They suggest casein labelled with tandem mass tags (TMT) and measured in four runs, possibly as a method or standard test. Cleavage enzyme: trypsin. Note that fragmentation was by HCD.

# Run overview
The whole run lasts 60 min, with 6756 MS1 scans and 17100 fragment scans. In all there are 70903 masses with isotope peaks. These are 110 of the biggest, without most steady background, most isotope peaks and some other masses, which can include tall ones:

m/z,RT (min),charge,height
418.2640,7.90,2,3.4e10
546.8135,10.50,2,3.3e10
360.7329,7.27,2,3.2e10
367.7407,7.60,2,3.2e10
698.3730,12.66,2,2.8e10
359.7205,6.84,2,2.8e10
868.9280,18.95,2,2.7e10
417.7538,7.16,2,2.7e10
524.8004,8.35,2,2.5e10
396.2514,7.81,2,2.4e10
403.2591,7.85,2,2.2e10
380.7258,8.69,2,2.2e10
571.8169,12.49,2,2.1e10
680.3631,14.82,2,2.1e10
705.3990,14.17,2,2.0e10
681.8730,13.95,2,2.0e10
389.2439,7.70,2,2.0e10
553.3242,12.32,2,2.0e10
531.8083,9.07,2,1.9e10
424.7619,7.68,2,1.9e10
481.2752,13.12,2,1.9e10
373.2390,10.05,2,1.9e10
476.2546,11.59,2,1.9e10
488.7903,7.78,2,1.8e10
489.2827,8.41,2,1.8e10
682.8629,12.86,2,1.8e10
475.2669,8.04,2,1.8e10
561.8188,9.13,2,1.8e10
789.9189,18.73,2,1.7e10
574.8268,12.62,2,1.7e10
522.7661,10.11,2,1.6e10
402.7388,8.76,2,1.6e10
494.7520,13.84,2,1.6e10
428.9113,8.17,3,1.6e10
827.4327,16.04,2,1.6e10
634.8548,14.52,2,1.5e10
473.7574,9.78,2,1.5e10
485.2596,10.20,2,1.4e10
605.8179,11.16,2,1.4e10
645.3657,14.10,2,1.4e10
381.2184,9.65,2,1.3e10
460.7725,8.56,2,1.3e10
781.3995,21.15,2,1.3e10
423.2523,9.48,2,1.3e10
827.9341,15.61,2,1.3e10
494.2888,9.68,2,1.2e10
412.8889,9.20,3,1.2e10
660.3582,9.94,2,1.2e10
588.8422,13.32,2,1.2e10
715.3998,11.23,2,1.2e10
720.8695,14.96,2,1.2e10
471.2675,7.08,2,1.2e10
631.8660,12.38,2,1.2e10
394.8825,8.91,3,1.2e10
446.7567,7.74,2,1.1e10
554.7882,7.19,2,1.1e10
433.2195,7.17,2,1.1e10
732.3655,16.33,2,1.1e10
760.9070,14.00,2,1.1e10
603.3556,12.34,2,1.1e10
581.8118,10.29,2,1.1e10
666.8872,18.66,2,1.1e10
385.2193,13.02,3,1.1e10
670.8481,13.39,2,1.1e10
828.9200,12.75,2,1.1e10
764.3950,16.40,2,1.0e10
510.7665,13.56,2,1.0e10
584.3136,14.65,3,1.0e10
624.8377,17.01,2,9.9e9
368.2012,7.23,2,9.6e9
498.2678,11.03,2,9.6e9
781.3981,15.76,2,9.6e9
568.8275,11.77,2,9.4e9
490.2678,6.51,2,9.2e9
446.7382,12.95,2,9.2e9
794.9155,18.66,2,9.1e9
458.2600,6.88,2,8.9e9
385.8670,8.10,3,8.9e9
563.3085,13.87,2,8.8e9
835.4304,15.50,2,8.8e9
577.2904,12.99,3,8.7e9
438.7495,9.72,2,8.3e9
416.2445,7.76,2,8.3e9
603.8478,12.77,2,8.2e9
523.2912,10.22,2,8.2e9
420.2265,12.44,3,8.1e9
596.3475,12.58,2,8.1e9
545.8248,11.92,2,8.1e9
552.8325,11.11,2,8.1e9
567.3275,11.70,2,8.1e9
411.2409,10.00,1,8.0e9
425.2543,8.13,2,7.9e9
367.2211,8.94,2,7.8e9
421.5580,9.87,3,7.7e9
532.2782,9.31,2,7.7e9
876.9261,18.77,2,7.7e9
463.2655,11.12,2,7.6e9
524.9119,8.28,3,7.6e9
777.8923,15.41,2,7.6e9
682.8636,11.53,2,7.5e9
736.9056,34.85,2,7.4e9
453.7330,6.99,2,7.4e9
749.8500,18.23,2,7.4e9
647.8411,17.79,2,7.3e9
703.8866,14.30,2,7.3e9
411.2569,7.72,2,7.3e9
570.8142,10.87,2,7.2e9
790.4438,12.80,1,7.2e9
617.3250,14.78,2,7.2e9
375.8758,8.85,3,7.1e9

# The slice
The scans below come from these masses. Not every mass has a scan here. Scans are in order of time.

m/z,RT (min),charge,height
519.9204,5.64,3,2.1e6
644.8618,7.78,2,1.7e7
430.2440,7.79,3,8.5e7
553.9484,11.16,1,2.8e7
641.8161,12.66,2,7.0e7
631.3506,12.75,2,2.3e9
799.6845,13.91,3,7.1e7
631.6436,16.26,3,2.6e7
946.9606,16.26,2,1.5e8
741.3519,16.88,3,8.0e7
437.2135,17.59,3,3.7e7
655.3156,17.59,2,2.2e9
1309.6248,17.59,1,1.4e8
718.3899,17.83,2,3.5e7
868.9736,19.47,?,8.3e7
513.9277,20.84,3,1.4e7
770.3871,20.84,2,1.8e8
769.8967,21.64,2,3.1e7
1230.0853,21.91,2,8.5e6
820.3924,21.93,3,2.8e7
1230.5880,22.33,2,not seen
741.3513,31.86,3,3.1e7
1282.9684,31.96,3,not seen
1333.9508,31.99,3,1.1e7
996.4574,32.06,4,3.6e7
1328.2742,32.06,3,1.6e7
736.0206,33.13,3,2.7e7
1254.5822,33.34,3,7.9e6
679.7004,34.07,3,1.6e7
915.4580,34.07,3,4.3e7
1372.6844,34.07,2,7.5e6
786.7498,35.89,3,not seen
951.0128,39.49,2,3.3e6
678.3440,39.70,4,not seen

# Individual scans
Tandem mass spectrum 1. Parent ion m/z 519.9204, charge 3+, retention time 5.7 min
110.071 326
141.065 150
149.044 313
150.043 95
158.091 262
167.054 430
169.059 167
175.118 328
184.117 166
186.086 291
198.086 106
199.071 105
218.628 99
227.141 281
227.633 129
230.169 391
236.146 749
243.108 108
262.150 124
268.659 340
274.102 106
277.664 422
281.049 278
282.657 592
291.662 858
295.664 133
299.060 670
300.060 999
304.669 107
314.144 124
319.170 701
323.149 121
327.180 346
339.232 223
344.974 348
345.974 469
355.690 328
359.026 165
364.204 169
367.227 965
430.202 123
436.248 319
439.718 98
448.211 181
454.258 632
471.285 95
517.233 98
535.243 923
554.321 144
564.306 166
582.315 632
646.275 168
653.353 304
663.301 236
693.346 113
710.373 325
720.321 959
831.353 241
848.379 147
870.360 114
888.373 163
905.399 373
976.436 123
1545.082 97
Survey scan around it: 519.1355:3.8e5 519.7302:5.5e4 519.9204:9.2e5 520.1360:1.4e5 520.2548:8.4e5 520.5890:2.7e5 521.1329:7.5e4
Matched peaks: 175.118 [y1 +R] | 262.150 [y2 +S] | 319.170 [y3 +G] | 448.211 [y4 +E] | 535.243 [y5 +S] | 663.301 [y6 +Q] | 720.321 [y7 +G] | 848.379 [y8 +Q] | 905.399 [y9 +G] | 976.436 [y10 +A] | 367.227 [b1 +(+229.16)-H] | 184.117 [b1++] | 454.258 [b2 +S] | 227.633 [b2++] | 582.315 [b3 +Q] | 291.662 [b3++] | 653.353 [b4 +A] | 327.180 [b4++] | 710.373 [b5 +G] | 355.690 [b5++] | 158.091 [y1-NH3] | 430.202 [y4-H2O] | 517.233 [y5-H2O] | 646.275 [y6-NH3] | 323.149 [y6-H2O++] | 831.353 [y8-NH3] | 888.373 [y9-NH3] | 436.248 [b2-H2O] | 218.628 [b2-H2O++] | 564.306 [b3-H2O] | 282.657 [b3-H2O++] | 693.346 [b5-NH3] | 439.718 [b7-NH3++] | 339.232 [a1] | 554.321 [a3] | 186.086 [int. GQ] | 243.108 [int. GQG] | 274.102 [int. SEG] | 314.144 [int. QGQ] | 110.071 [immonium H] | 230.169 [whole tag]
ID: (+229.16)-HSQAGQGQSEGSR [99%]

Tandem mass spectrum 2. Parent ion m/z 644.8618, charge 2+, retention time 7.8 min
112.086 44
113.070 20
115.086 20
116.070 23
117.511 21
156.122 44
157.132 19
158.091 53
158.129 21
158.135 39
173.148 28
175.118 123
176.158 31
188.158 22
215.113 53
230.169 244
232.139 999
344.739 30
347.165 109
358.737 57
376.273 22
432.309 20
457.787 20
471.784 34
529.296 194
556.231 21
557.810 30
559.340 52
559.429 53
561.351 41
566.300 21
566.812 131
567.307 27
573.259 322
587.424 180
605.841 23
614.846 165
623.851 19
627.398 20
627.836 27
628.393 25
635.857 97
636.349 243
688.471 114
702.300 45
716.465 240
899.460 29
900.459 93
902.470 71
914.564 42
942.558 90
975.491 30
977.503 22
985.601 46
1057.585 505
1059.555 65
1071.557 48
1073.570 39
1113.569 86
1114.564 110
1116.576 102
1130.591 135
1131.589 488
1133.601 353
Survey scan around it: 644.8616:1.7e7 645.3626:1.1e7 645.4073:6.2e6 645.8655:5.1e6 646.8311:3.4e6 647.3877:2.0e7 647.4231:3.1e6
Matched peaks: 175.118 [y1 +R] | 232.139 [y2 +G] | 347.165 [y3 +D] | 573.259 [y5 +PE] | 702.300 [y6 +E] | 587.424 [b1 +(+229.16)-K(+229.16)] | 716.465 [b2 +E] | 942.558 [b4 +PE] | 471.784 [b4++] | 1057.585 [b5 +D] | 529.296 [b5++] | 557.810 [b6++ +G] | 158.091 [y1-NH3] | 215.113 [y2-NH3] | 556.231 [y5-NH3] | 559.429 [a1] | 688.471 [a2] | 914.564 [a4] | 635.857 [prec-H2O++] | 636.349 [prec-NH3++] | 112.086 [immonium R-NH3] | 230.169 [whole tag]
ID: (+229.16)-K(+229.16)EPEDGR [98%]

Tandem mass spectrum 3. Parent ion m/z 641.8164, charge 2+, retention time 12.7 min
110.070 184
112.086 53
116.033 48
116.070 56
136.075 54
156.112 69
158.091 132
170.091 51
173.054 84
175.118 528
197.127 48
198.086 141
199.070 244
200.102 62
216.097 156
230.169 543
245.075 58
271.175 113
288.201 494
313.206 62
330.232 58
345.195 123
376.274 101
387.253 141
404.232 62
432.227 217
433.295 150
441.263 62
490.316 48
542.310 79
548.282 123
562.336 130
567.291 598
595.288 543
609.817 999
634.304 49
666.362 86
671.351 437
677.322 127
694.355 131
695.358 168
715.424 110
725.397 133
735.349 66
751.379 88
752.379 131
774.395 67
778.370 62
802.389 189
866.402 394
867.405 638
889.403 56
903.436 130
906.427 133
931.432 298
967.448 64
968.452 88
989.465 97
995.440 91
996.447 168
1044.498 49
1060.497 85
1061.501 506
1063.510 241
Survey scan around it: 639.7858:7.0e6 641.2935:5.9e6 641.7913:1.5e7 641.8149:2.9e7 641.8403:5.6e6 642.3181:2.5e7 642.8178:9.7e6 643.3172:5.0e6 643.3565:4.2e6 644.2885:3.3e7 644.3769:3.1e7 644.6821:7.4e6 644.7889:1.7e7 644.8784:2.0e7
Matched peaks: 175.118 [y1 +R] | 288.201 [y2 +L] | 548.282 [y4 +ME] | 677.322 [y5 +E] | 778.370 [y6 +T] | 906.427 [y7 +Q] | 735.349 [b4] | 158.091 [y1-NH3] | 271.175 [y2-NH3] | 889.403 [y7-NH3] | 441.263 [b2-CH4SO] | 542.310 [b3-CH4SO] | 671.351 [b4-CH4SO] | 802.389 [b5-CH4SO] | 931.432 [b6-CH4SO] | 609.817 [prec-CH4SO++] | 112.086 [immonium R-NH3] | 230.169 [whole tag]
ID: (+229.16)-M(+15.99)QTEMELR [99%]

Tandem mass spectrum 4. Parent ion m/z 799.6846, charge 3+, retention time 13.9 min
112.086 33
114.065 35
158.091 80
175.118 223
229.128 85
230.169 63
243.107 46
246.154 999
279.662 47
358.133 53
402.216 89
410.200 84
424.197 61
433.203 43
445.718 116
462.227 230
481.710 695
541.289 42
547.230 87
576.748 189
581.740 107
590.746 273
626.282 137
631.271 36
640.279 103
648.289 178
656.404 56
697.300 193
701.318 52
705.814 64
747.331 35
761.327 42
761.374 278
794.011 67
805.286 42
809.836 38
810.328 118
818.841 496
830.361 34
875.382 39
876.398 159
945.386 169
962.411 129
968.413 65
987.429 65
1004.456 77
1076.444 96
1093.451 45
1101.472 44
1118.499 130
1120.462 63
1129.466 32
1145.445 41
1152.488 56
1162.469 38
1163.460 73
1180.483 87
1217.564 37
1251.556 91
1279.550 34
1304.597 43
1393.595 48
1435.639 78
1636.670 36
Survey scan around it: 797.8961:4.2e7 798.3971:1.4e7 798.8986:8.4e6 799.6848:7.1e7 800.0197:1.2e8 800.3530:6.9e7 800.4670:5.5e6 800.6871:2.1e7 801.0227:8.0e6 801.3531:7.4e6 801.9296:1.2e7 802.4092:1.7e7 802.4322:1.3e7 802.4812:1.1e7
Matched peaks: 175.118 [y1 +R] | 246.154 [y2 +A] | 462.227 [y4 +TD] | 648.289 [y6 +AD] | 761.374 [y7 +L] | 876.398 [y8 +D] | 1004.456 [y9 +Q] | 1118.499 [y10 +N] | 1217.564 [y11 +V] | 1304.597 [y12 +S] | 1435.639 [y13 +M] | 402.216 [b2 +(+229.16)-GD] | 279.662 [b3++ +R] | 424.197 [b5++ +C(+57.02)E] | 962.411 [b6 +D] | 481.710 [b6++] | 1093.451 [b7 +M] | 547.230 [b7++] | 1180.483 [b8 +S] | 590.746 [b8++] | 1279.550 [b9 +V] | 640.279 [b9++] | 1393.595 [b10 +N] | 697.300 [b10++] | 761.327 [b11++ +Q] | 1636.670 [b12 +D] | 818.841 [b12++] | 875.382 [b13++ +L] | 968.413 [b15++ +AD] | 1076.444 [b17++ +TD] | 158.091 [y1-NH3] | 229.128 [y2-NH3] | 987.429 [y9-NH3] | 1101.472 [y10-NH3] | 541.289 [b3-NH3] | 701.318 [b4-NH3] | 830.361 [b5-NH3] | 945.386 [b6-NH3] | 1162.469 [b8-H2O] | 1163.460 [b8-NH3] | 581.740 [b8-H2O++] | 809.836 [b12-H2O++] | 810.328 [b12-NH3++] | 1152.488 [a8] | 1251.556 [a9] | 794.011 [prec-NH3+++] | 243.107 [int. NQ] | 358.133 [int. NQD] | 112.086 [immonium R-NH3] | 230.169 [whole tag]
ID: (+229.16)-GDRC(+57.02)EDMSVNQDLADTDAR [99%]

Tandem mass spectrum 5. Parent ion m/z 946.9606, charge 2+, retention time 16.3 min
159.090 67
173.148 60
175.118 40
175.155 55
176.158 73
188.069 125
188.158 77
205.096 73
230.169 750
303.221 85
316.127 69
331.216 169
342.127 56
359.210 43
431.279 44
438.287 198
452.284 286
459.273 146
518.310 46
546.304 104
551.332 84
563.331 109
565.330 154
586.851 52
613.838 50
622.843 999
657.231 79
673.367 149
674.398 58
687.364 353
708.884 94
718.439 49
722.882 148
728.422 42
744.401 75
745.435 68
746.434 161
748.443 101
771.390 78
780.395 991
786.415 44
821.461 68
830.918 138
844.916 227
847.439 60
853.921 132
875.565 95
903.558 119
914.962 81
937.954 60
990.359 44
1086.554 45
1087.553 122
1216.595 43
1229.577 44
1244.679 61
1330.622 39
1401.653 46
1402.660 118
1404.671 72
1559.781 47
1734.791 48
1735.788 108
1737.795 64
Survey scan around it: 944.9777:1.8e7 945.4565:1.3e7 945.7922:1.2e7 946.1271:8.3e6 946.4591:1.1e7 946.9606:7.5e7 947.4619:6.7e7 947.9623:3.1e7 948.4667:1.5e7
Matched peaks: 205.096 [y1 +W] | 990.359 [y8] | 331.216 [b1 +(+229.16)-T] | 459.273 [b2 +Q] | 546.304 [b3 +S] | 903.558 [b4 +K(+229.16)] | 565.330 [b6++ +PE] | 1244.679 [b7 +D] | 622.843 [b7++] | 687.364 [b8++ +E] | 722.882 [b9++ +A] | 1559.781 [b10 +D] | 780.395 [b10++] | 844.916 [b11++ +E] | 316.127 [y2-H2O] | 613.838 [b7-H2O++] | 771.390 [b10-H2O++] | 303.221 [a1] | 431.279 [a2] | 518.310 [a3] | 875.565 [a4] | 937.954 [prec-H2O++] | 342.127 [int. PED] | 657.231 [int. PEDEAD] | 159.090 [immonium W] | 230.169 [whole tag]
ID: (+229.16)-TQSK(+229.16)PEDEADEW [99%]

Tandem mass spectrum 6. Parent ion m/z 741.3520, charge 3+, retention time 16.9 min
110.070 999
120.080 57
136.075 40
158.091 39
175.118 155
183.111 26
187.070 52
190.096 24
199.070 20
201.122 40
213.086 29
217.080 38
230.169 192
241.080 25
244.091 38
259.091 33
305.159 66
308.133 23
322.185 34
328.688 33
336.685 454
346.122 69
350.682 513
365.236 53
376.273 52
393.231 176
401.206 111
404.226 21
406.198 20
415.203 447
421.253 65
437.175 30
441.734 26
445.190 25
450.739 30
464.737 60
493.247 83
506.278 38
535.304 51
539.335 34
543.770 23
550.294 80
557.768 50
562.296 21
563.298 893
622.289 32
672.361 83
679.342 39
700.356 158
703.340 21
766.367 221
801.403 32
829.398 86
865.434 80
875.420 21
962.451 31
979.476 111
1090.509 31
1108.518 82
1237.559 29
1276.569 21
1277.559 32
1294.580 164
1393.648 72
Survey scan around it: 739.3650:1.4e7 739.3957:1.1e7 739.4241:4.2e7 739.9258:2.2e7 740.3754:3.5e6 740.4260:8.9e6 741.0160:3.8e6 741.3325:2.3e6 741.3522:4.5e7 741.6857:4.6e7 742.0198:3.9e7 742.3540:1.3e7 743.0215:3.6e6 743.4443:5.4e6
Matched peaks: 175.118 [y1 +R] | 322.185 [y2 +F] | 421.253 [y3 +V] | 550.294 [y4 +E] | 679.342 [y5 +E] | 766.367 [y6 +S] | 865.434 [y7 +V] | 979.476 [y8 +N] | 1108.518 [y9 +E] | 1237.559 [y10 +E] | 1294.580 [y11 +G] | 1393.648 [y12 +V] | 393.231 [b1 +(+229.16)-Y] | 506.278 [b2 +P(+15.99)] | 563.298 [b3 +G] | 700.356 [b4 +H] | 350.682 [b4++] | 829.398 [b5 +E] | 415.203 [b5++] | 464.737 [b6++ +V] | 493.247 [b7++ +G] | 557.768 [b8++ +E] | 622.289 [b9++ +E] | 158.091 [y1-NH3] | 305.159 [y2-NH3] | 404.226 [y3-NH3] | 962.451 [y8-NH3] | 1090.509 [y9-H2O] | 1276.569 [y11-H2O] | 1277.559 [y11-NH3] | 406.198 [b5-H2O++] | 365.236 [a1] | 535.304 [a3] | 672.361 [a4] | 801.403 [a5] | 187.070 [int. GE] | 199.070 [int. SE-H2O] | 217.080 [int. SE] | 241.080 [int. EE-H2O] | 244.091 [int. EN] | 259.091 [int. EE] | 308.133 [int. P(+15.99)GH] | 346.122 [int. SEE] | 437.175 [int. P(+15.99)GHE] | 445.190 [int. VSEE] | 110.070 [immonium H] | 120.080 [immonium F] | 136.075 [immonium Y] | 230.169 [whole tag]
ID: (+229.16)-YP(+15.99)GHEVGEENVSEEVFR [90%]

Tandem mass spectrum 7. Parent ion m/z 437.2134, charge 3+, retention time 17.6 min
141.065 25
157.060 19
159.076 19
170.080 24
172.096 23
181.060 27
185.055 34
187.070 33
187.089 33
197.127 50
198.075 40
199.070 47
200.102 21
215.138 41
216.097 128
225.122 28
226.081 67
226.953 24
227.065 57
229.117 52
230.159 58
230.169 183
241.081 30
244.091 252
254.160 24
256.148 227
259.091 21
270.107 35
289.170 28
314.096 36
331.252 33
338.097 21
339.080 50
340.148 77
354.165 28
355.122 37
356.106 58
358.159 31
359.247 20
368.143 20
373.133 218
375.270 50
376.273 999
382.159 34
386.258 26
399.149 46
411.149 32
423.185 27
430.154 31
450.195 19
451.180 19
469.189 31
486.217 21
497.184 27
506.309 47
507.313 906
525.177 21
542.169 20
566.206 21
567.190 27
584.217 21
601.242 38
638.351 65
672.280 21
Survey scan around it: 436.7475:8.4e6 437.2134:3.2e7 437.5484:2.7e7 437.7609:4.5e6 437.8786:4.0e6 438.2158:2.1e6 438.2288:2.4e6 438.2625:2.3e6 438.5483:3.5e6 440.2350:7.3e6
Matched peaks: 376.273 [y1 +K(+229.16)] | 507.313 [y2 +M] | 254.160 [y2++] | 638.351 [y3 +M] | 244.091 [b2 +NE] | 373.133 [b3 +E] | 486.217 [b4 +L] | 601.242 [b5 +D] | 672.280 [b6 +A] | 359.247 [y1-NH3] | 226.081 [b2-H2O] | 227.065 [b2-NH3] | 355.122 [b3-H2O] | 356.106 [b3-NH3] | 469.189 [b4-NH3] | 584.217 [b5-NH3] | 216.097 [a2] | 159.076 [int. DA-CO] | 187.070 [int. DA] | 229.117 [int. LD] | 241.081 [int. EE-H2O] | 259.091 [int. EE] | 340.148 [int. ELD-H2O] | 358.159 [int. ELD] | 230.169 [whole tag]
ID: NEELDAMMK(+229.16) [99%]

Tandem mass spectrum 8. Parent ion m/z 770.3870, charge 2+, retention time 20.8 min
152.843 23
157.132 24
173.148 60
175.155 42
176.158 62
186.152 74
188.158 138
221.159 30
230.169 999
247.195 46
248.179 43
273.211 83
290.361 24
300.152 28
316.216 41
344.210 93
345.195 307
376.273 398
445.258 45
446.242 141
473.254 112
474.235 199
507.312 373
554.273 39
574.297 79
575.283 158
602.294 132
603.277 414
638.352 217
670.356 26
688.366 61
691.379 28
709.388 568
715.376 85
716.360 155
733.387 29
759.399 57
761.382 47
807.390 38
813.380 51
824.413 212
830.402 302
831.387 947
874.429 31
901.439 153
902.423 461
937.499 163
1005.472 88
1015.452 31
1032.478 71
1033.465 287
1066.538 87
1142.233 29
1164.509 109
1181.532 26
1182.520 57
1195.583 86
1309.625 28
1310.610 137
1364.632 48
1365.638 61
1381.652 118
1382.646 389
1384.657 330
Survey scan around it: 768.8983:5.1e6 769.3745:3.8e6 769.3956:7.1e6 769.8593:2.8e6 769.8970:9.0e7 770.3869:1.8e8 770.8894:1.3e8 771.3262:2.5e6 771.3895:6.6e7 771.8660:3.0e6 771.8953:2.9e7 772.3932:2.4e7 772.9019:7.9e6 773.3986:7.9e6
Compared with scan 7, this peptide measures about 230.14 Da heavier. Shared peaks include that scan's y1, y2 and y3. Shifted by that mass: scan 7's b2 to 474.235, b3 to 603.277, b4 to 716.360, b5 to 831.387, b6 to 902.423.
Matched peaks: 376.273 [y1 +K(+229.16)] | 507.312 [y2 +M] | 638.352 [y3 +M] | 709.388 [y4 +A] | 824.413 [y5 +D] | 937.499 [y6 +L] | 1066.538 [y7 +E] | 1195.583 [y8 +E] | 345.195 [b1 +(+229.16)-N(+0.98)] | 474.235 [b2 +E] | 603.277 [b3 +E] | 716.360 [b4 +L] | 831.387 [b5 +D] | 902.423 [b6 +A] | 1033.465 [b7 +M] | 1164.509 [b8 +M] | 691.379 [y4-H2O] | 807.390 [y5-NH3] | 813.380 [b5-H2O] | 1015.452 [b7-H2O] | 446.242 [a2] | 575.283 [a3] | 688.366 [a4] | 874.429 [a6] | 1005.472 [a7] | 761.382 [prec-H2O++] | 300.152 [int. LDA] | 230.169 [whole tag]
ID: (+229.16)-N(+0.98)EELDAMMK(+229.16) [99%]

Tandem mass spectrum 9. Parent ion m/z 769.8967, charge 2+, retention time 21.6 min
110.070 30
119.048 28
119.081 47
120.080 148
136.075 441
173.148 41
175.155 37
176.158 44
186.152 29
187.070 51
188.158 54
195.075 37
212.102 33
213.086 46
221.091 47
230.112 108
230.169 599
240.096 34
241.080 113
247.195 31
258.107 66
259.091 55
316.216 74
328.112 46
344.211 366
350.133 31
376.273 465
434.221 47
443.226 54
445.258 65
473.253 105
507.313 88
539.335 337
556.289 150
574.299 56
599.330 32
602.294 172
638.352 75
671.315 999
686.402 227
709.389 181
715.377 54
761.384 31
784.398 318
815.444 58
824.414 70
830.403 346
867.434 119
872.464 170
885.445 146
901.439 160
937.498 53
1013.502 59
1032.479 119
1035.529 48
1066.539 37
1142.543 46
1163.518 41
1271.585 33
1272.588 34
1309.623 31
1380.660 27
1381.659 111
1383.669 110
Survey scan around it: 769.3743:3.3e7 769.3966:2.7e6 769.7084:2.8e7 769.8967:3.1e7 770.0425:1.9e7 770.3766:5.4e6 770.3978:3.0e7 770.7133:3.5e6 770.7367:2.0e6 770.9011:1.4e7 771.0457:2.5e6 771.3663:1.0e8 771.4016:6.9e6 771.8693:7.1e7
Against scan 7, this peptide measures about 229.16 Da heavier. Recurring here: scan 7's y1, y2 and y3. Moved by the same mass: that scan's b2 to 473.253, b3 to 602.294, b4 to 715.377, b5 to 830.403, b6 to 901.439.
Matched peaks: 376.273 [y1 +K(+229.16)] | 507.313 [y2 +M] | 638.352 [y3 +M] | 709.389 [y4 +A] | 824.414 [y5 +D] | 937.498 [y6 +L] | 1066.539 [y7 +E] | 344.211 [b1 +(+229.16)-N] | 473.253 [b2 +E] | 602.294 [b3 +E] | 715.377 [b4 +L] | 830.403 [b5 +D] | 901.439 [b6 +A] | 1032.479 [b7 +M] | 1163.518 [b8 +M] | 316.216 [a1] | 445.258 [a2] | 574.299 [a3] | 761.384 [prec-NH3++] | 230.169 [whole tag]
ID: (+229.16)-NEELDAMMK(+229.16) [99%]

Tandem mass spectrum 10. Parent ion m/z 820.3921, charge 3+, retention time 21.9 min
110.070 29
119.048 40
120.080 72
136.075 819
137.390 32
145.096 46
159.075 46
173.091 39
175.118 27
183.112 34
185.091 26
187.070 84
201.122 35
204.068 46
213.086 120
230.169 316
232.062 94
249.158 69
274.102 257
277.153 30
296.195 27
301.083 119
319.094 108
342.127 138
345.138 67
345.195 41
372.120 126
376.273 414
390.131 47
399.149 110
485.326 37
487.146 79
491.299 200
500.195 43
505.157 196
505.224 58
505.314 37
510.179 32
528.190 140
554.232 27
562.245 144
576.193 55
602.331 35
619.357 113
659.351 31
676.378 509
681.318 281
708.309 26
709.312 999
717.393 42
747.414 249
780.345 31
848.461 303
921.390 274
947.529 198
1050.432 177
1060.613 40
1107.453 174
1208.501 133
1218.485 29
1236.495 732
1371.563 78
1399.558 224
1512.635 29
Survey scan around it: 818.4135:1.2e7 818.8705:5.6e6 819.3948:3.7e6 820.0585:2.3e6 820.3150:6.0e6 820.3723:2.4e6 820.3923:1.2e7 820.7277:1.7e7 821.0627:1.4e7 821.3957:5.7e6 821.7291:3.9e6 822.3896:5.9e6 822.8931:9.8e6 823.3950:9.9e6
Matched peaks: 376.273 [y1 +K(+229.16)] | 491.299 [y2 +D] | 619.357 [y3 +Q] | 676.378 [y4 +G] | 747.414 [y5 +A] | 848.461 [y6 +T] | 947.529 [y7 +V] | 1060.613 [y8 +I] | 345.195 [b1 +(+229.16)-D] | 505.224 [b2 +C(+57.02)] | 562.245 [b3 +G] | 709.312 [b4 +F] | 921.390 [b6 +PD] | 1050.432 [b7 +E] | 1107.453 [b8 +G] | 1236.495 [b9 +E] | 1399.558 [b10 +Y] | 1512.635 [b11 +I] | 602.331 [y3-NH3] | 659.351 [y4-NH3] | 1218.485 [b9-H2O] | 681.318 [a4] | 1208.501 [a9] | 1371.563 [a10] | 145.096 [int. TA-CO] | 159.075 [int. EG-CO] | 173.091 [int. TA] | 183.112 [int. VT-H2O] | 185.091 [int. PD-CO] | 187.070 [int. EG] | 201.122 [int. VT] | 213.086 [int. PD] | 249.158 [int. YI-CO] | 277.153 [int. YI] | 342.127 [int. PDE] | 399.149 [int. PDEG] | 528.190 [int. PDEGE] | 120.080 [immonium F] | 136.075 [immonium Y] | 230.169 [whole tag]
ID: (+229.16)-DC(+57.02)GFPDEGEYIVTAGQDK(+229.16) [99%]

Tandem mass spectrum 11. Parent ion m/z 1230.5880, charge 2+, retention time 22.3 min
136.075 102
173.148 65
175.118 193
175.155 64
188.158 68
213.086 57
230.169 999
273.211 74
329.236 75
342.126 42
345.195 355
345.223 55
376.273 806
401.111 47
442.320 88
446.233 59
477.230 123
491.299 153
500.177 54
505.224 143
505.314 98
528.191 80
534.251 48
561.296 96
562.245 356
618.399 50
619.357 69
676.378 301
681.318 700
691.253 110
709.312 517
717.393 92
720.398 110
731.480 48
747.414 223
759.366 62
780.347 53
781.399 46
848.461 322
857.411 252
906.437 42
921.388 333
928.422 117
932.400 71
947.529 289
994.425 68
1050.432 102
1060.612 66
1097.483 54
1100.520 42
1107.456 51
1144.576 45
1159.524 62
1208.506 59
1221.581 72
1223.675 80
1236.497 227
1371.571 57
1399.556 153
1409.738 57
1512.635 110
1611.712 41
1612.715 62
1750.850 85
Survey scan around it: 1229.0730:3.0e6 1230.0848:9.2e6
Matched peaks: 376.273 [y1 +K(+229.16)] | 491.299 [y2 +D] | 619.357 [y3 +Q] | 676.378 [y4 +G] | 747.414 [y5 +A] | 848.461 [y6 +T] | 947.529 [y7 +V] | 1060.612 [y8 +I] | 1223.675 [y9 +Y] | 1409.738 [y11 +GE] | 1750.850 [y14 +PDE] | 345.195 [b1 +(+229.16)-D] | 505.224 [b2 +C(+57.02)] | 562.245 [b3 +G] | 709.312 [b4 +F] | 921.388 [b6 +PD] | 1050.432 [b7 +E] | 1107.456 [b8 +G] | 1236.497 [b9 +E] | 1399.556 [b10 +Y] | 1512.635 [b11 +I] | 1611.712 [b12 +V] | 477.230 [a2] | 534.251 [a3] | 681.318 [a4] | 1208.506 [a9] | 1221.581 [prec-NH3++] | 213.086 [int. PD] | 342.126 [int. PDE] | 528.191 [int. PDEGE] | 691.253 [int. PDEGEY] | 136.075 [immonium Y] | 230.169 [whole tag] | 1612.715 [b12 13C]
ID: (+229.16)-DC(+57.02)GFPDEGEYIVTAGQDK(+229.16) via the M+1 peak [99%]

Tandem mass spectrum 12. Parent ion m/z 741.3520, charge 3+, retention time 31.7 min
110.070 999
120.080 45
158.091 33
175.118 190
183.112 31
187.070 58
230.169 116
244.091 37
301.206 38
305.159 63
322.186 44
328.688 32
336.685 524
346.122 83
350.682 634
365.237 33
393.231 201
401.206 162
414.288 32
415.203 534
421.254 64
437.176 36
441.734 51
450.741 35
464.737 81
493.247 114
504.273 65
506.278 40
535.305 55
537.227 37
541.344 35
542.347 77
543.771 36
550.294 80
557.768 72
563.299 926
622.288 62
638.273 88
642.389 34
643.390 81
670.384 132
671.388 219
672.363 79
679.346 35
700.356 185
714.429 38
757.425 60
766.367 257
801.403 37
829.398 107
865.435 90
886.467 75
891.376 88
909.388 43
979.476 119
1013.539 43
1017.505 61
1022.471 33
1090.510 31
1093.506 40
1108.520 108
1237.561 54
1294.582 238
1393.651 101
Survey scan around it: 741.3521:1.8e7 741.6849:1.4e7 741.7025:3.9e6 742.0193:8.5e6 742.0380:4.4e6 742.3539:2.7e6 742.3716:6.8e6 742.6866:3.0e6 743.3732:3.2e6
The same precursor as scan 6, but 15 min later. Recurring here: scan 6's y4, y6, y7, y8, y9, y10, y11 and y12.
Matched peaks: 175.118 [y1 +R] | 322.186 [y2 +F] | 421.254 [y3 +V] | 550.294 [y4 +E] | 766.367 [y6 +SE] | 865.435 [y7 +V] | 979.476 [y8 +N] | 1108.520 [y9 +E] | 1237.561 [y10 +E] | 1294.582 [y11 +G] | 1393.651 [y12 +V] | 393.231 [b1 +(+229.16)-Y] | 506.278 [b2 +P(+15.99)] | 563.299 [b3 +G] | 700.356 [b4 +H] | 350.682 [b4++] | 829.398 [b5 +E] | 415.203 [b5++] | 464.737 [b6++ +V] | 493.247 [b7++ +G] | 557.768 [b8++ +E] | 622.288 [b9++ +E] | 158.091 [y1-NH3] | 305.159 [y2-NH3] | 1090.510 [y9-H2O] | 365.237 [a1] | 535.305 [a3] | 672.363 [a4] | 801.403 [a5] | 187.070 [int. GE] | 244.091 [int. EN] | 346.122 [int. SEE] | 437.176 [int. P(+15.99)GHE] | 110.070 [immonium H] | 120.080 [immonium F] | 230.169 [whole tag]
ID: (+229.16)-YP(+15.99)GHEVGEENVSEEVFR [90%]

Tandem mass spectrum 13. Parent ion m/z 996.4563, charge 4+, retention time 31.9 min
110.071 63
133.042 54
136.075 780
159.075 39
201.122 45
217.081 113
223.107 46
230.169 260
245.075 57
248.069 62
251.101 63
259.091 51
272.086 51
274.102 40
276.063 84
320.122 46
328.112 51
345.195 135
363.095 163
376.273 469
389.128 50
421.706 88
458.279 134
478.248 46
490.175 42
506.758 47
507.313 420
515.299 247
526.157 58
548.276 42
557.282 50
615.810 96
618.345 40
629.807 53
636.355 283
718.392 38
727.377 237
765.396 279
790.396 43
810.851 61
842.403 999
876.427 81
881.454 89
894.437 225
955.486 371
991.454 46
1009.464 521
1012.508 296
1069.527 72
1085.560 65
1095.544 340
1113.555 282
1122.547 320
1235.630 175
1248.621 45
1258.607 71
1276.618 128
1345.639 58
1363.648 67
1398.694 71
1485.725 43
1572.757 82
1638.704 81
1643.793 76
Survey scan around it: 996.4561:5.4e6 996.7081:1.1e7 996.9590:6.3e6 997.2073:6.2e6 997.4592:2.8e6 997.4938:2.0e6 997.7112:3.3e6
Matched peaks: 376.273 [y1 +K(+229.16)] | 507.313 [y2 +M] | 636.355 [y3 +E] | 765.396 [y4 +E] | 894.437 [y5 +E] | 1009.464 [y6 +D] | 1122.547 [y7 +I] | 1235.630 [y8 +L] | 1398.694 [y9 +Y] | 1485.725 [y10 +S] | 1572.757 [y11 +S] | 1643.793 [y12 +A] | 345.195 [b1 +(+229.16)-D] | 458.279 [b2 +L] | 515.299 [b3 +G] | 727.377 [b5 +PD] | 842.403 [b6 +D] | 955.486 [b7 +L] | 1012.508 [b8 +G] | 1113.555 [b9 +T] | 1276.618 [b10 +Y] | 1363.648 [b11 +S] | 1638.704 [b13 +C(+57.02)D] | 618.345 [y3-H2O] | 876.427 [y5-H2O] | 991.454 [y6-H2O] | 1095.544 [b9-H2O] | 1258.607 [b10-H2O] | 1345.639 [b11-H2O] | 1085.560 [a9] | 1248.621 [a10] | 159.075 [int. GT] | 201.122 [int. VT] | 217.081 [int. TD] | 223.107 [int. YS-CO] | 245.075 [int. DE] | 248.069 [int. SC(+57.02)] | 251.101 [int. YS] | 259.091 [int. EE] | 274.102 [int. TDG] | 276.063 [int. C(+57.02)D] | 328.112 [int. PDD] | 363.095 [int. SC(+57.02)D] | 389.128 [int. DTDG] | 526.157 [int. YSC(+57.02)D] | 133.042 [immonium C(cam)] | 136.075 [immonium Y] | 230.169 [whole tag]
ID: (+229.16)-DLGPDDLGTYSC(+57.02)DVTDTDGIASSYLIDEEEMK(+229.16) [99%]

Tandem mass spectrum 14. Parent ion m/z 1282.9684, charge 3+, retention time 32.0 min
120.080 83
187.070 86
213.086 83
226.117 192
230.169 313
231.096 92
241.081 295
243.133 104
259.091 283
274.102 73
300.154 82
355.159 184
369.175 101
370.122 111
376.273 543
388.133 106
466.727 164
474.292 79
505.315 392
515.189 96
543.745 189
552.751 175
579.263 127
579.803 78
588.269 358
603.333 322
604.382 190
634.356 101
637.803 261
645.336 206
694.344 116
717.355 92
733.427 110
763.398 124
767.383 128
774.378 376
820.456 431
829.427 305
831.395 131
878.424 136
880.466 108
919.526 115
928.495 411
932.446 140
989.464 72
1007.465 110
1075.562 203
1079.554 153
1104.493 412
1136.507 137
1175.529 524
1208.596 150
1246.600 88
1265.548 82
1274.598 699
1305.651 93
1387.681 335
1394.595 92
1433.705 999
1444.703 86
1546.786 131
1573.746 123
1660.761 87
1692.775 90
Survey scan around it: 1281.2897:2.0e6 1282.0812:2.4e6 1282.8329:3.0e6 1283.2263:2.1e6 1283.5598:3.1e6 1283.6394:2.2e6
Matched peaks: 376.273 [y1 +K(+229.16)] | 505.315 [y2 +E] | 604.382 [y3 +V] | 733.427 [y4 +E] | 820.456 [y5 +S] | 919.526 [y6 +V] | 1079.554 [y7 +C(+57.02)] | 1208.596 [y8 +E] | 1433.705 [y10 +PQ] | 717.355 [y10++] | 1546.786 [y11 +L] | 645.336 [b5] | 774.378 [b6 +E] | 831.395 [b7 +G] | 932.446 [b8 +T] | 989.464 [b9 +G] | 1104.493 [b10 +D] | 1175.529 [b11 +A] | 1274.598 [b12 +V] | 1387.681 [b13 +L] | 1444.703 [b14 +G] | 1573.746 [b15 +E] | 1660.761 [b16 +S] | 1246.600 [a12] | 187.070 [int. EG] | 226.117 [int. PQ] | 231.096 [int. EE-CO] | 241.081 [int. EE-H2O] | 243.133 [int. LE] | 259.091 [int. EE] | 274.102 [int. TGD] | 300.154 [int. LGE] | 355.159 [int. PQE] | 515.189 [int. PQEC(+57.02)] | 230.169 [whole tag]
ID: (+229.16)-ETGGAEGTGDAVLGESVLEEGLLPQEC(+57.02)VSEVEK(+229.16) [99%]

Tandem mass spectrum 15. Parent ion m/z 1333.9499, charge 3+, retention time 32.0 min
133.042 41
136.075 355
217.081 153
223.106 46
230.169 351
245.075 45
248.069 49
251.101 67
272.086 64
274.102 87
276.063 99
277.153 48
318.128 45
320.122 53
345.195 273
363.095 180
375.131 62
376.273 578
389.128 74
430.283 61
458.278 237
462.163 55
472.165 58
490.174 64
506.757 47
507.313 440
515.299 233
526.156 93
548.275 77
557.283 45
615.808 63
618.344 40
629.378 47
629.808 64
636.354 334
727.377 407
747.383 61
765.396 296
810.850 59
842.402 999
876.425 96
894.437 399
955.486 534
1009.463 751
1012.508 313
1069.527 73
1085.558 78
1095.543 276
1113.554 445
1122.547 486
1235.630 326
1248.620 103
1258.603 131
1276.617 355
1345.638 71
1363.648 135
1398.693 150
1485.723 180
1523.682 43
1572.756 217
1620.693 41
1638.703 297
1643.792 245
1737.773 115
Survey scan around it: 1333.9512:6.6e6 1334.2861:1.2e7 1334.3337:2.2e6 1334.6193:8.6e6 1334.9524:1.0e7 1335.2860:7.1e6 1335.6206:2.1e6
Matched peaks: 376.273 [y1 +K(+229.16)] | 507.313 [y2 +M] | 636.354 [y3 +E] | 765.396 [y4 +E] | 894.437 [y5 +E] | 1009.463 [y6 +D] | 1122.547 [y7 +I] | 1235.630 [y8 +L] | 1398.693 [y9 +Y] | 1485.723 [y10 +S] | 1572.756 [y11 +S] | 1643.792 [y12 +A] | 345.195 [b1 +(+229.16)-D] | 458.278 [b2 +L] | 515.299 [b3 +G] | 618.344 [y3-H2O] | 747.383 [y4-H2O] | 876.425 [y5-H2O] | 430.283 [a2] | 217.081 [int. TD] | 223.106 [int. YS-CO] | 245.075 [int. DE] | 248.069 [int. SC(+57.02)] | 251.101 [int. YS] | 274.102 [int. TDG] | 276.063 [int. C(+57.02)D] | 277.153 [int. YL] | 318.128 [int. TDT] | 363.095 [int. SC(+57.02)D] | 375.131 [int. C(+57.02)DV] | 389.128 [int. DTDG] | 462.163 [int. SC(+57.02)DV] | 526.156 [int. YSC(+57.02)D] | 133.042 [immonium C(cam)] | 136.075 [immonium Y] | 230.169 [whole tag]
ID: (+229.16)-DLGP(+15.99)DDLGTYSC(+57.02)DVTDTDGIASSYLIDEEEMK(+229.16) via the M+1 peak [90%]

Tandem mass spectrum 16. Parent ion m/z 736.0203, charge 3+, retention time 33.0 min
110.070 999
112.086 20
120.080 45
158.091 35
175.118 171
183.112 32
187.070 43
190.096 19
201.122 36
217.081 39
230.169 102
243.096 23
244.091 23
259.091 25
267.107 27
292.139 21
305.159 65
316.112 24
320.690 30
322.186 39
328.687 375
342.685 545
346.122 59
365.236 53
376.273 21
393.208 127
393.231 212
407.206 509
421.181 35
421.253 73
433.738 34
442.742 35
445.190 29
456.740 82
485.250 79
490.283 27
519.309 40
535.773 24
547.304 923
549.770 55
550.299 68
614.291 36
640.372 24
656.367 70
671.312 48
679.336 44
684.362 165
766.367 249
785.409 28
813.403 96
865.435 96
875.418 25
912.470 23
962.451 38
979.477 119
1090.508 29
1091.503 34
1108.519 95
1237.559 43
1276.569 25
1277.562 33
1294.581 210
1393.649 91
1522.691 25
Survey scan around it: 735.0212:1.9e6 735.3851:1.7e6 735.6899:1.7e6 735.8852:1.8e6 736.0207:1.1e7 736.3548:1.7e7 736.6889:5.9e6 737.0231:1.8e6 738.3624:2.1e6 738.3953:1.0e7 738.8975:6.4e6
Against scan 6, the neutral mass is about 16.00 Da lighter. Recurring here: scan 6's y5, y6, y7, y8, y9, y10, y11 and y12. Moved by the same mass, divided by the ion's charge: that scan's b2 to 490.283, b3 to 547.304, b4 to 684.362, b4++ to 342.685, b5 to 813.403.
Matched peaks: 175.118 [y1 +R] | 322.186 [y2 +F] | 421.253 [y3 +V] | 550.299 [y4 +E] | 679.336 [y5 +E] | 766.367 [y6 +S] | 865.435 [y7 +V] | 979.477 [y8 +N] | 1108.519 [y9 +E] | 1237.559 [y10 +E] | 1294.581 [y11 +G] | 1393.649 [y12 +V] | 1522.691 [y13 +E] | 393.231 [b1 +(+229.16)-Y] | 490.283 [b2 +P] | 547.304 [b3 +G] | 684.362 [b4 +H] | 342.685 [b4++] | 813.403 [b5 +E] | 407.206 [b5++] | 912.470 [b6 +V] | 456.740 [b6++] | 485.250 [b7++ +G] | 549.770 [b8++ +E] | 614.291 [b9++ +E] | 671.312 [b10++ +N] | 158.091 [y1-NH3] | 305.159 [y2-NH3] | 962.451 [y8-NH3] | 1090.508 [y9-H2O] | 1091.503 [y9-NH3] | 1276.569 [y11-H2O] | 1277.562 [y11-NH3] | 365.236 [a1] | 519.309 [a3] | 656.367 [a4] | 785.409 [a5] | 187.070 [int. GE] | 217.081 [int. SE] | 244.091 [int. EN] | 259.091 [int. EE] | 267.107 [int. HE] | 292.139 [int. PGH] | 316.112 [int. GEE] | 346.122 [int. SEE] | 421.181 [int. PGHE] | 445.190 [int. VSEE] | 110.070 [immonium H] | 112.086 [immonium R-NH3] | 120.080 [immonium F] | 230.169 [whole tag]
ID: (+229.16)-YPGHEVGEENVSEEVFR [99%]

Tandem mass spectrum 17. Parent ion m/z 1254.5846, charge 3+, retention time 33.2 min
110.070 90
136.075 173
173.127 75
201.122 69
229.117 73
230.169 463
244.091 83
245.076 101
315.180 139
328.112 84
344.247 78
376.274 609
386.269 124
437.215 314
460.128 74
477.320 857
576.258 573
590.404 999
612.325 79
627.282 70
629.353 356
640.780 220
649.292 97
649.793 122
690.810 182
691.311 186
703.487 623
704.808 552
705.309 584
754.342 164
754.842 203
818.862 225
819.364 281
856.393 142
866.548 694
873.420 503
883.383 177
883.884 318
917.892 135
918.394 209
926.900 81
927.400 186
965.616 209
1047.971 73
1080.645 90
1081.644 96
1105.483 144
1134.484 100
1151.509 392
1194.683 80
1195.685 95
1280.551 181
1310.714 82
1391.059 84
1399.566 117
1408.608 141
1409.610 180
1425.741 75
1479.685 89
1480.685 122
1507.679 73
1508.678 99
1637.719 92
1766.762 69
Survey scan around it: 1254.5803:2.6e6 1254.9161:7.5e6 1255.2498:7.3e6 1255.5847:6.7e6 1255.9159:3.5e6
Matched peaks: 376.274 [y1 +K(+229.16)] | 477.320 [y2 +T] | 590.404 [y3 +L] | 703.487 [y4 +I] | 866.548 [y5 +Y] | 965.616 [y6 +V] | 1080.645 [y7 +D] | 1194.683 [y8 +N] | 386.269 [b1 +(+229.16)-R] | 629.353 [b3 +QD] | 315.180 [b3++] | 873.420 [b5 +ED] | 437.215 [b5++] | 1151.509 [b7 +YD] | 576.258 [b7++] | 1280.551 [b8 +E] | 640.780 [b8++] | 1408.608 [b9 +Q] | 704.808 [b9++] | 1507.679 [b10 +V] | 754.342 [b10++] | 818.862 [b11++ +E] | 883.383 [b12++ +E] | 926.900 [b13++ +S] | 612.325 [b3-NH3] | 856.393 [b5-NH3] | 1134.484 [b7-NH3] | 917.892 [b13-H2O++] | 918.394 [b13-NH3++] | 1479.685 [a10] | 173.127 [int. SL-CO] | 201.122 [int. SL] | 229.117 [int. VE] | 244.091 [int. QD] | 245.076 [int. DE] | 460.128 [int. DDND] | 136.075 [immonium Y] | 230.169 [whole tag] | 705.309 [b9++ 13C] | 754.842 [b10++ 13C] | 819.364 [b11++ 13C] | 883.884 [b12++ 13C] | 1081.644 [y7 13C] | 1195.685 [y8 13C] | 1409.610 [b9 13C] | 1480.685 [a10 13C] | 1508.678 [b10 13C]
ID: (+229.16)-RQDEDYDEQVEESLQDEDDNDVYILTK(+229.16) [99%]

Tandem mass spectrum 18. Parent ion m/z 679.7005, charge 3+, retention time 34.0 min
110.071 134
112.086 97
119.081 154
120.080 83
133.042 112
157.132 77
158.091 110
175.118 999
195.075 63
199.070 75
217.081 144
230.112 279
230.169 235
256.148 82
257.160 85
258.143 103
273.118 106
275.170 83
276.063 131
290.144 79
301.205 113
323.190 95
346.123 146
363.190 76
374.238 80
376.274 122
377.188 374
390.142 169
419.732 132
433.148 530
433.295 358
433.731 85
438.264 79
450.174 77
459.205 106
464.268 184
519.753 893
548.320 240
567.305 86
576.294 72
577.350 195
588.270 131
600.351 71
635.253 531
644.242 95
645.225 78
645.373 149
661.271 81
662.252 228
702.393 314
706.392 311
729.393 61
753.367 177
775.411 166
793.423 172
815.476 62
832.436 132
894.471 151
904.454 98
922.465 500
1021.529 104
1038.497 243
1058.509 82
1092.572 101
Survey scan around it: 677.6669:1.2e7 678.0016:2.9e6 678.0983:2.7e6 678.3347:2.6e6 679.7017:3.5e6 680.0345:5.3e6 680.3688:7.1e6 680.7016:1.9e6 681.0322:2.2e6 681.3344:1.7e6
Matched peaks: 376.274 [y1 +K(+229.16)] | 433.295 [y2 +G] | 548.320 [y3 +D] | 645.373 [y4 +P] | 323.190 [y4++] | 702.393 [y5 +G] | 815.476 [y6 +L] | 301.205 [b1 +(+229.16)-A] | 438.264 [b2 +H] | 567.305 [b3 +E] | 753.367 [b5 +GE] | 377.188 [b5++] | 433.731 [b6++ +I] | 1038.497 [b8 +GD] | 519.753 [b8++] | 576.294 [b9++ +L] | 110.071 [immonium H] | 230.169 [whole tag]
ID: (+229.16)-AHEGEIGDLALGPDGK(+229.16) [99%]

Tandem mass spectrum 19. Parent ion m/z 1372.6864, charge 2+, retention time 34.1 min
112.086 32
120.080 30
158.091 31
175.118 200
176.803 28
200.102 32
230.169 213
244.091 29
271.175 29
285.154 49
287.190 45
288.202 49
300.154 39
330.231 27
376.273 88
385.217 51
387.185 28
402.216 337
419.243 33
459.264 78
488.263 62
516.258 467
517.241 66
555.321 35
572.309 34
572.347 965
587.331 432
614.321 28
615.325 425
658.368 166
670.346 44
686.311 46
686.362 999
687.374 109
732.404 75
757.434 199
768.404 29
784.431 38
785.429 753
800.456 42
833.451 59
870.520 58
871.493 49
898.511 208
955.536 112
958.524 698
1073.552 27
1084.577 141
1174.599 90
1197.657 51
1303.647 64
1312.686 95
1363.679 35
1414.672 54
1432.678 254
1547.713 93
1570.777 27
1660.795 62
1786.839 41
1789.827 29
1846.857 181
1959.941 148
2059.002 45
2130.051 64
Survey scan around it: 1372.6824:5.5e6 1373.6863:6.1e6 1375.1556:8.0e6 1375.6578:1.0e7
Matched peaks: 175.118 [y1 +R] | 288.202 [y2 +I] | 459.264 [y4 +GN] | 572.347 [y5 +L] | 687.374 [y6 +D] | 800.456 [y7 +L] | 871.493 [y8 +A] | 958.524 [y9 +S] | 1073.552 [y10 +D] | 1174.599 [y11 +T] | 1303.647 [y12 +E] | 1432.678 [y13 +E] | 1547.713 [y14 +D] | 1660.795 [y15 +I] | 1789.827 [y16 +E] | 1846.857 [y17 +G] | 1959.941 [y18 +I] | 2059.002 [y19 +V] | 2130.051 [y20 +A] | 287.190 [b1 +(+229.16)-G] | 402.216 [b2 +D] | 516.258 [b3 +N] | 615.325 [b4 +V] | 686.362 [b5 +A] | 785.429 [b6 +V] | 898.511 [b7 +I] | 955.536 [b8 +G] | 1084.577 [b9 +E] | 1197.657 [b10 +I] | 1312.686 [b11 +D] | 1570.777 [b13 +EE] | 1786.839 [b15 +TD] | 158.091 [y1-NH3] | 271.175 [y2-NH3] | 385.217 [y3-NH3] | 555.321 [y5-NH3] | 670.346 [y6-NH3] | 1414.672 [y13-H2O] | 768.404 [b6-NH3] | 488.263 [a3] | 587.331 [a4] | 658.368 [a5] | 757.434 [a6] | 870.520 [a7] | 1363.679 [prec-H2O++] | 285.154 [int. NVA] | 300.154 [int. IGE] | 387.185 [int. DSAL] | 112.086 [immonium R-NH3] | 230.169 [whole tag]
ID: (+229.16)-GDNVAVIGEIDEETDSALDLGNIR [99%]

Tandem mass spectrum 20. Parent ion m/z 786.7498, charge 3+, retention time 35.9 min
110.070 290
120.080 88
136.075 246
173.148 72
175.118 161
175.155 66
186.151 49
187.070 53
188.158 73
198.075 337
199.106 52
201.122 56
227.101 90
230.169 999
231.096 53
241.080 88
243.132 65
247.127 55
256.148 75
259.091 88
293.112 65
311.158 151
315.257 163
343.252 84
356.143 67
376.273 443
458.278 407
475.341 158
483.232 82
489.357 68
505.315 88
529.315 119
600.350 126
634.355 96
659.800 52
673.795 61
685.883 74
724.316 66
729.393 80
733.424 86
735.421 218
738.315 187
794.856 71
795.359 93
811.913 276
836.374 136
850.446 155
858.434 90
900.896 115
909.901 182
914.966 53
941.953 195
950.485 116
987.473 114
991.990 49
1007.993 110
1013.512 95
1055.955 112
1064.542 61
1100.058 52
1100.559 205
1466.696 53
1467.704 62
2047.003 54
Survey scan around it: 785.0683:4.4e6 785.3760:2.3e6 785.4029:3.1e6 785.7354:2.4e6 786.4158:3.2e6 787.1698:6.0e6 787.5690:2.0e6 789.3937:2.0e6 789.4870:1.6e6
Matched peaks: 376.273 [y1 +K(+229.16)] | 475.341 [y2 +V] | 735.421 [y4 +ME] | 850.446 [y5 +D] | 1013.512 [y6 +Y] | 685.883 [y7++ +K(+229.16)] | 914.966 [y11++] | 950.485 [y12++ +A] | 1007.993 [y13++ +D] | 343.252 [b1 +(+229.16)-I] | 458.278 [b2 +D] | 529.315 [b3 +A] | 600.350 [b4 +A] | 729.393 [b5 +E] | 858.434 [b6 +E] | 987.473 [b7 +E] | 811.913 [b10++ +K(+229.16)YD] | 941.953 [b12++ +ME] | 315.257 [a1] | 136.075 [immonium Y] | 230.169 [whole tag]
ID: (+229.16)-IDAAEEEK(+229.16)YDMEVK(+229.16) via the M+1 peak [99%]

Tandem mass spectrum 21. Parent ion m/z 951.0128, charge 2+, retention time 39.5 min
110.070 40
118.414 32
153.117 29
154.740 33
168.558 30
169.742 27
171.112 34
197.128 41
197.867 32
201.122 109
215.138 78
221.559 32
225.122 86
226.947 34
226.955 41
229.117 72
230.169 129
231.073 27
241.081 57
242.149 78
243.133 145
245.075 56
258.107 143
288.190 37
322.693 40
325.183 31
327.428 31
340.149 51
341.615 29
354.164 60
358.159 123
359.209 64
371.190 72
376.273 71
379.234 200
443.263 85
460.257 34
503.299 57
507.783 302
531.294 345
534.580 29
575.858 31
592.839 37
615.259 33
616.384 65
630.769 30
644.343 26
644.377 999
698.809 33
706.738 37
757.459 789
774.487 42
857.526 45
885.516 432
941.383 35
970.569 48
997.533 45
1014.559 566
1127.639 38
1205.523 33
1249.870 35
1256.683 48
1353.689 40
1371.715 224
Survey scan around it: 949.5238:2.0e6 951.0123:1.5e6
Matched peaks: 288.190 [y3 +LGV] | 359.209 [b1 +(+229.16)-E] | 460.257 [b2 +T] | 531.294 [b3 +A] | 644.377 [b4 +L] | 757.459 [b5 +L] | 885.516 [b6 +Q] | 1014.559 [b7 +E] | 1127.639 [b8 +L] | 1256.683 [b9 +E] | 1371.715 [b10 +D] | 997.533 [b7-NH3] | 1353.689 [b10-H2O] | 503.299 [a3] | 616.384 [a4] | 857.526 [a6] | 171.112 [int. LG] | 201.122 [int. DL-CO] | 215.138 [int. EL-CO] | 225.122 [int. EL-H2O] | 229.117 [int. DL] | 242.149 [int. LQ] | 243.133 [int. EL] | 245.075 [int. ED] | 258.107 [int. QE] | 340.149 [int. LED-H2O] | 358.159 [int. LED] | 371.190 [int. LQE] | 230.169 [whole tag]
ID: (+229.16)-ETALLQELEDLELGV [99%]

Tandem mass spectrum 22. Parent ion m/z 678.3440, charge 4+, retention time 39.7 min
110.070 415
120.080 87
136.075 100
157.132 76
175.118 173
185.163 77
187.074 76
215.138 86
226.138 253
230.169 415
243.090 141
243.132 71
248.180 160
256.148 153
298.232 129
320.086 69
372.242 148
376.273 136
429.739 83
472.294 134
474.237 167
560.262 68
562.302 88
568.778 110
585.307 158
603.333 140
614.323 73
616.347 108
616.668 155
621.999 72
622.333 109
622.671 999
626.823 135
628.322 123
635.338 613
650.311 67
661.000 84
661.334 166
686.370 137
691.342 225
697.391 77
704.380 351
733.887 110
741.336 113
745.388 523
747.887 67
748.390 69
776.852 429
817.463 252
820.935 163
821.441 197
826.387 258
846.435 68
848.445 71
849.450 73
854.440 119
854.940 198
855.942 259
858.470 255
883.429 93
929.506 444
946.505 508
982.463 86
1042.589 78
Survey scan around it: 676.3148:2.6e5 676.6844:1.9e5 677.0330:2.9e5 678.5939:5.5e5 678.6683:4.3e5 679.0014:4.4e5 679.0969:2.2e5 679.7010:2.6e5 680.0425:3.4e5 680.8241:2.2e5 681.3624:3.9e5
Matched peaks: 175.118 [y1 +R] | 585.307 [y6] | 568.778 [y10++] | 741.336 [y13++ +ESE] | 776.852 [y14++ +A] | 826.387 [y15++ +V] | 472.294 [b2 +(+229.16)-LE] | 603.333 [b3 +M] | 704.380 [b4 +T] | 817.463 [b5 +L] | 946.505 [b6 +E] | 982.463 [y9-NH3] | 560.262 [y10-NH3++] | 686.370 [b4-H2O] | 110.070 [immonium H] | 230.169 [whole tag]
ID: (+229.16)-LEMTLEIVAESEHEERPAGQGR [99%]

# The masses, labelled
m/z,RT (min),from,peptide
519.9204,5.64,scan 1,(+229.16)-HSQAGQGQSEGSR
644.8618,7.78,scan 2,(+229.16)-K(+229.16)EPEDGR
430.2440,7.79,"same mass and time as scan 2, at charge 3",(+229.16)-K(+229.16)EPEDGR
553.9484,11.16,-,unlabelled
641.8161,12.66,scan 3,(+229.16)-M(+15.99)QTEMELR
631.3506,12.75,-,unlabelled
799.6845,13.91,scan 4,(+229.16)-GDRC(+57.02)EDMSVNQDLADTDAR
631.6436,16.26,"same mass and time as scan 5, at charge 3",(+229.16)-TQSK(+229.16)PEDEADEW
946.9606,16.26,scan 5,(+229.16)-TQSK(+229.16)PEDEADEW
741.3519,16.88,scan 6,(+229.16)-YP(+15.99)GHEVGEENVSEEVFR
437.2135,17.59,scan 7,NEELDAMMK(+229.16)
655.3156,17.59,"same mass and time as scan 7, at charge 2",NEELDAMMK(+229.16)
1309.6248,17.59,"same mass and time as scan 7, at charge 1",NEELDAMMK(+229.16)
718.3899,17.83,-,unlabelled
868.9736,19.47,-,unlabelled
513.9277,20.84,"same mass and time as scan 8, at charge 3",(+229.16)-N(+0.98)EELDAMMK(+229.16)
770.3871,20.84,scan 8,(+229.16)-N(+0.98)EELDAMMK(+229.16)
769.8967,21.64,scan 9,(+229.16)-NEELDAMMK(+229.16)
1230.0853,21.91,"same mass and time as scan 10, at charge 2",(+229.16)-DC(+57.02)GFPDEGEYIVTAGQDK(+229.16)
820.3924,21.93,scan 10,(+229.16)-DC(+57.02)GFPDEGEYIVTAGQDK(+229.16)
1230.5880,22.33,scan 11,(+229.16)-DC(+57.02)GFPDEGEYIVTAGQDK(+229.16) via the M+1 peak
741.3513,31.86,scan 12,(+229.16)-YP(+15.99)GHEVGEENVSEEVFR
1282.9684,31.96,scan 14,(+229.16)-ETGGAEGTGDAVLGESVLEEGLLPQEC(+57.02)VSEVEK(+229.16)
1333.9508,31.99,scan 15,(+229.16)-DLGP(+15.99)DDLGTYSC(+57.02)DVTDTDGIASSYLIDEEEMK(+229.16) via the M+1 peak
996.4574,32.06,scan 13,(+229.16)-DLGPDDLGTYSC(+57.02)DVTDTDGIASSYLIDEEEMK(+229.16)
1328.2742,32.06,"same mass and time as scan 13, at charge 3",(+229.16)-DLGPDDLGTYSC(+57.02)DVTDTDGIASSYLIDEEEMK(+229.16)
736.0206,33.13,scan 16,(+229.16)-YPGHEVGEENVSEEVFR
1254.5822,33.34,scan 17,(+229.16)-RQDEDYDEQVEESLQDEDDNDVYILTK(+229.16)
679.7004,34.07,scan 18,(+229.16)-AHEGEIGDLALGPDGK(+229.16)
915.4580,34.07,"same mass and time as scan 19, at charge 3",(+229.16)-GDNVAVIGEIDEETDSALDLGNIR
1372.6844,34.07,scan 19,(+229.16)-GDNVAVIGEIDEETDSALDLGNIR
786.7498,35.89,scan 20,(+229.16)-IDAAEEEK(+229.16)YDMEVK(+229.16) via the M+1 peak
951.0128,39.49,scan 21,(+229.16)-ETALLQELEDLELGV
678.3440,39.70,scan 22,(+229.16)-LEMTLEIVAESEHEERPAGQGR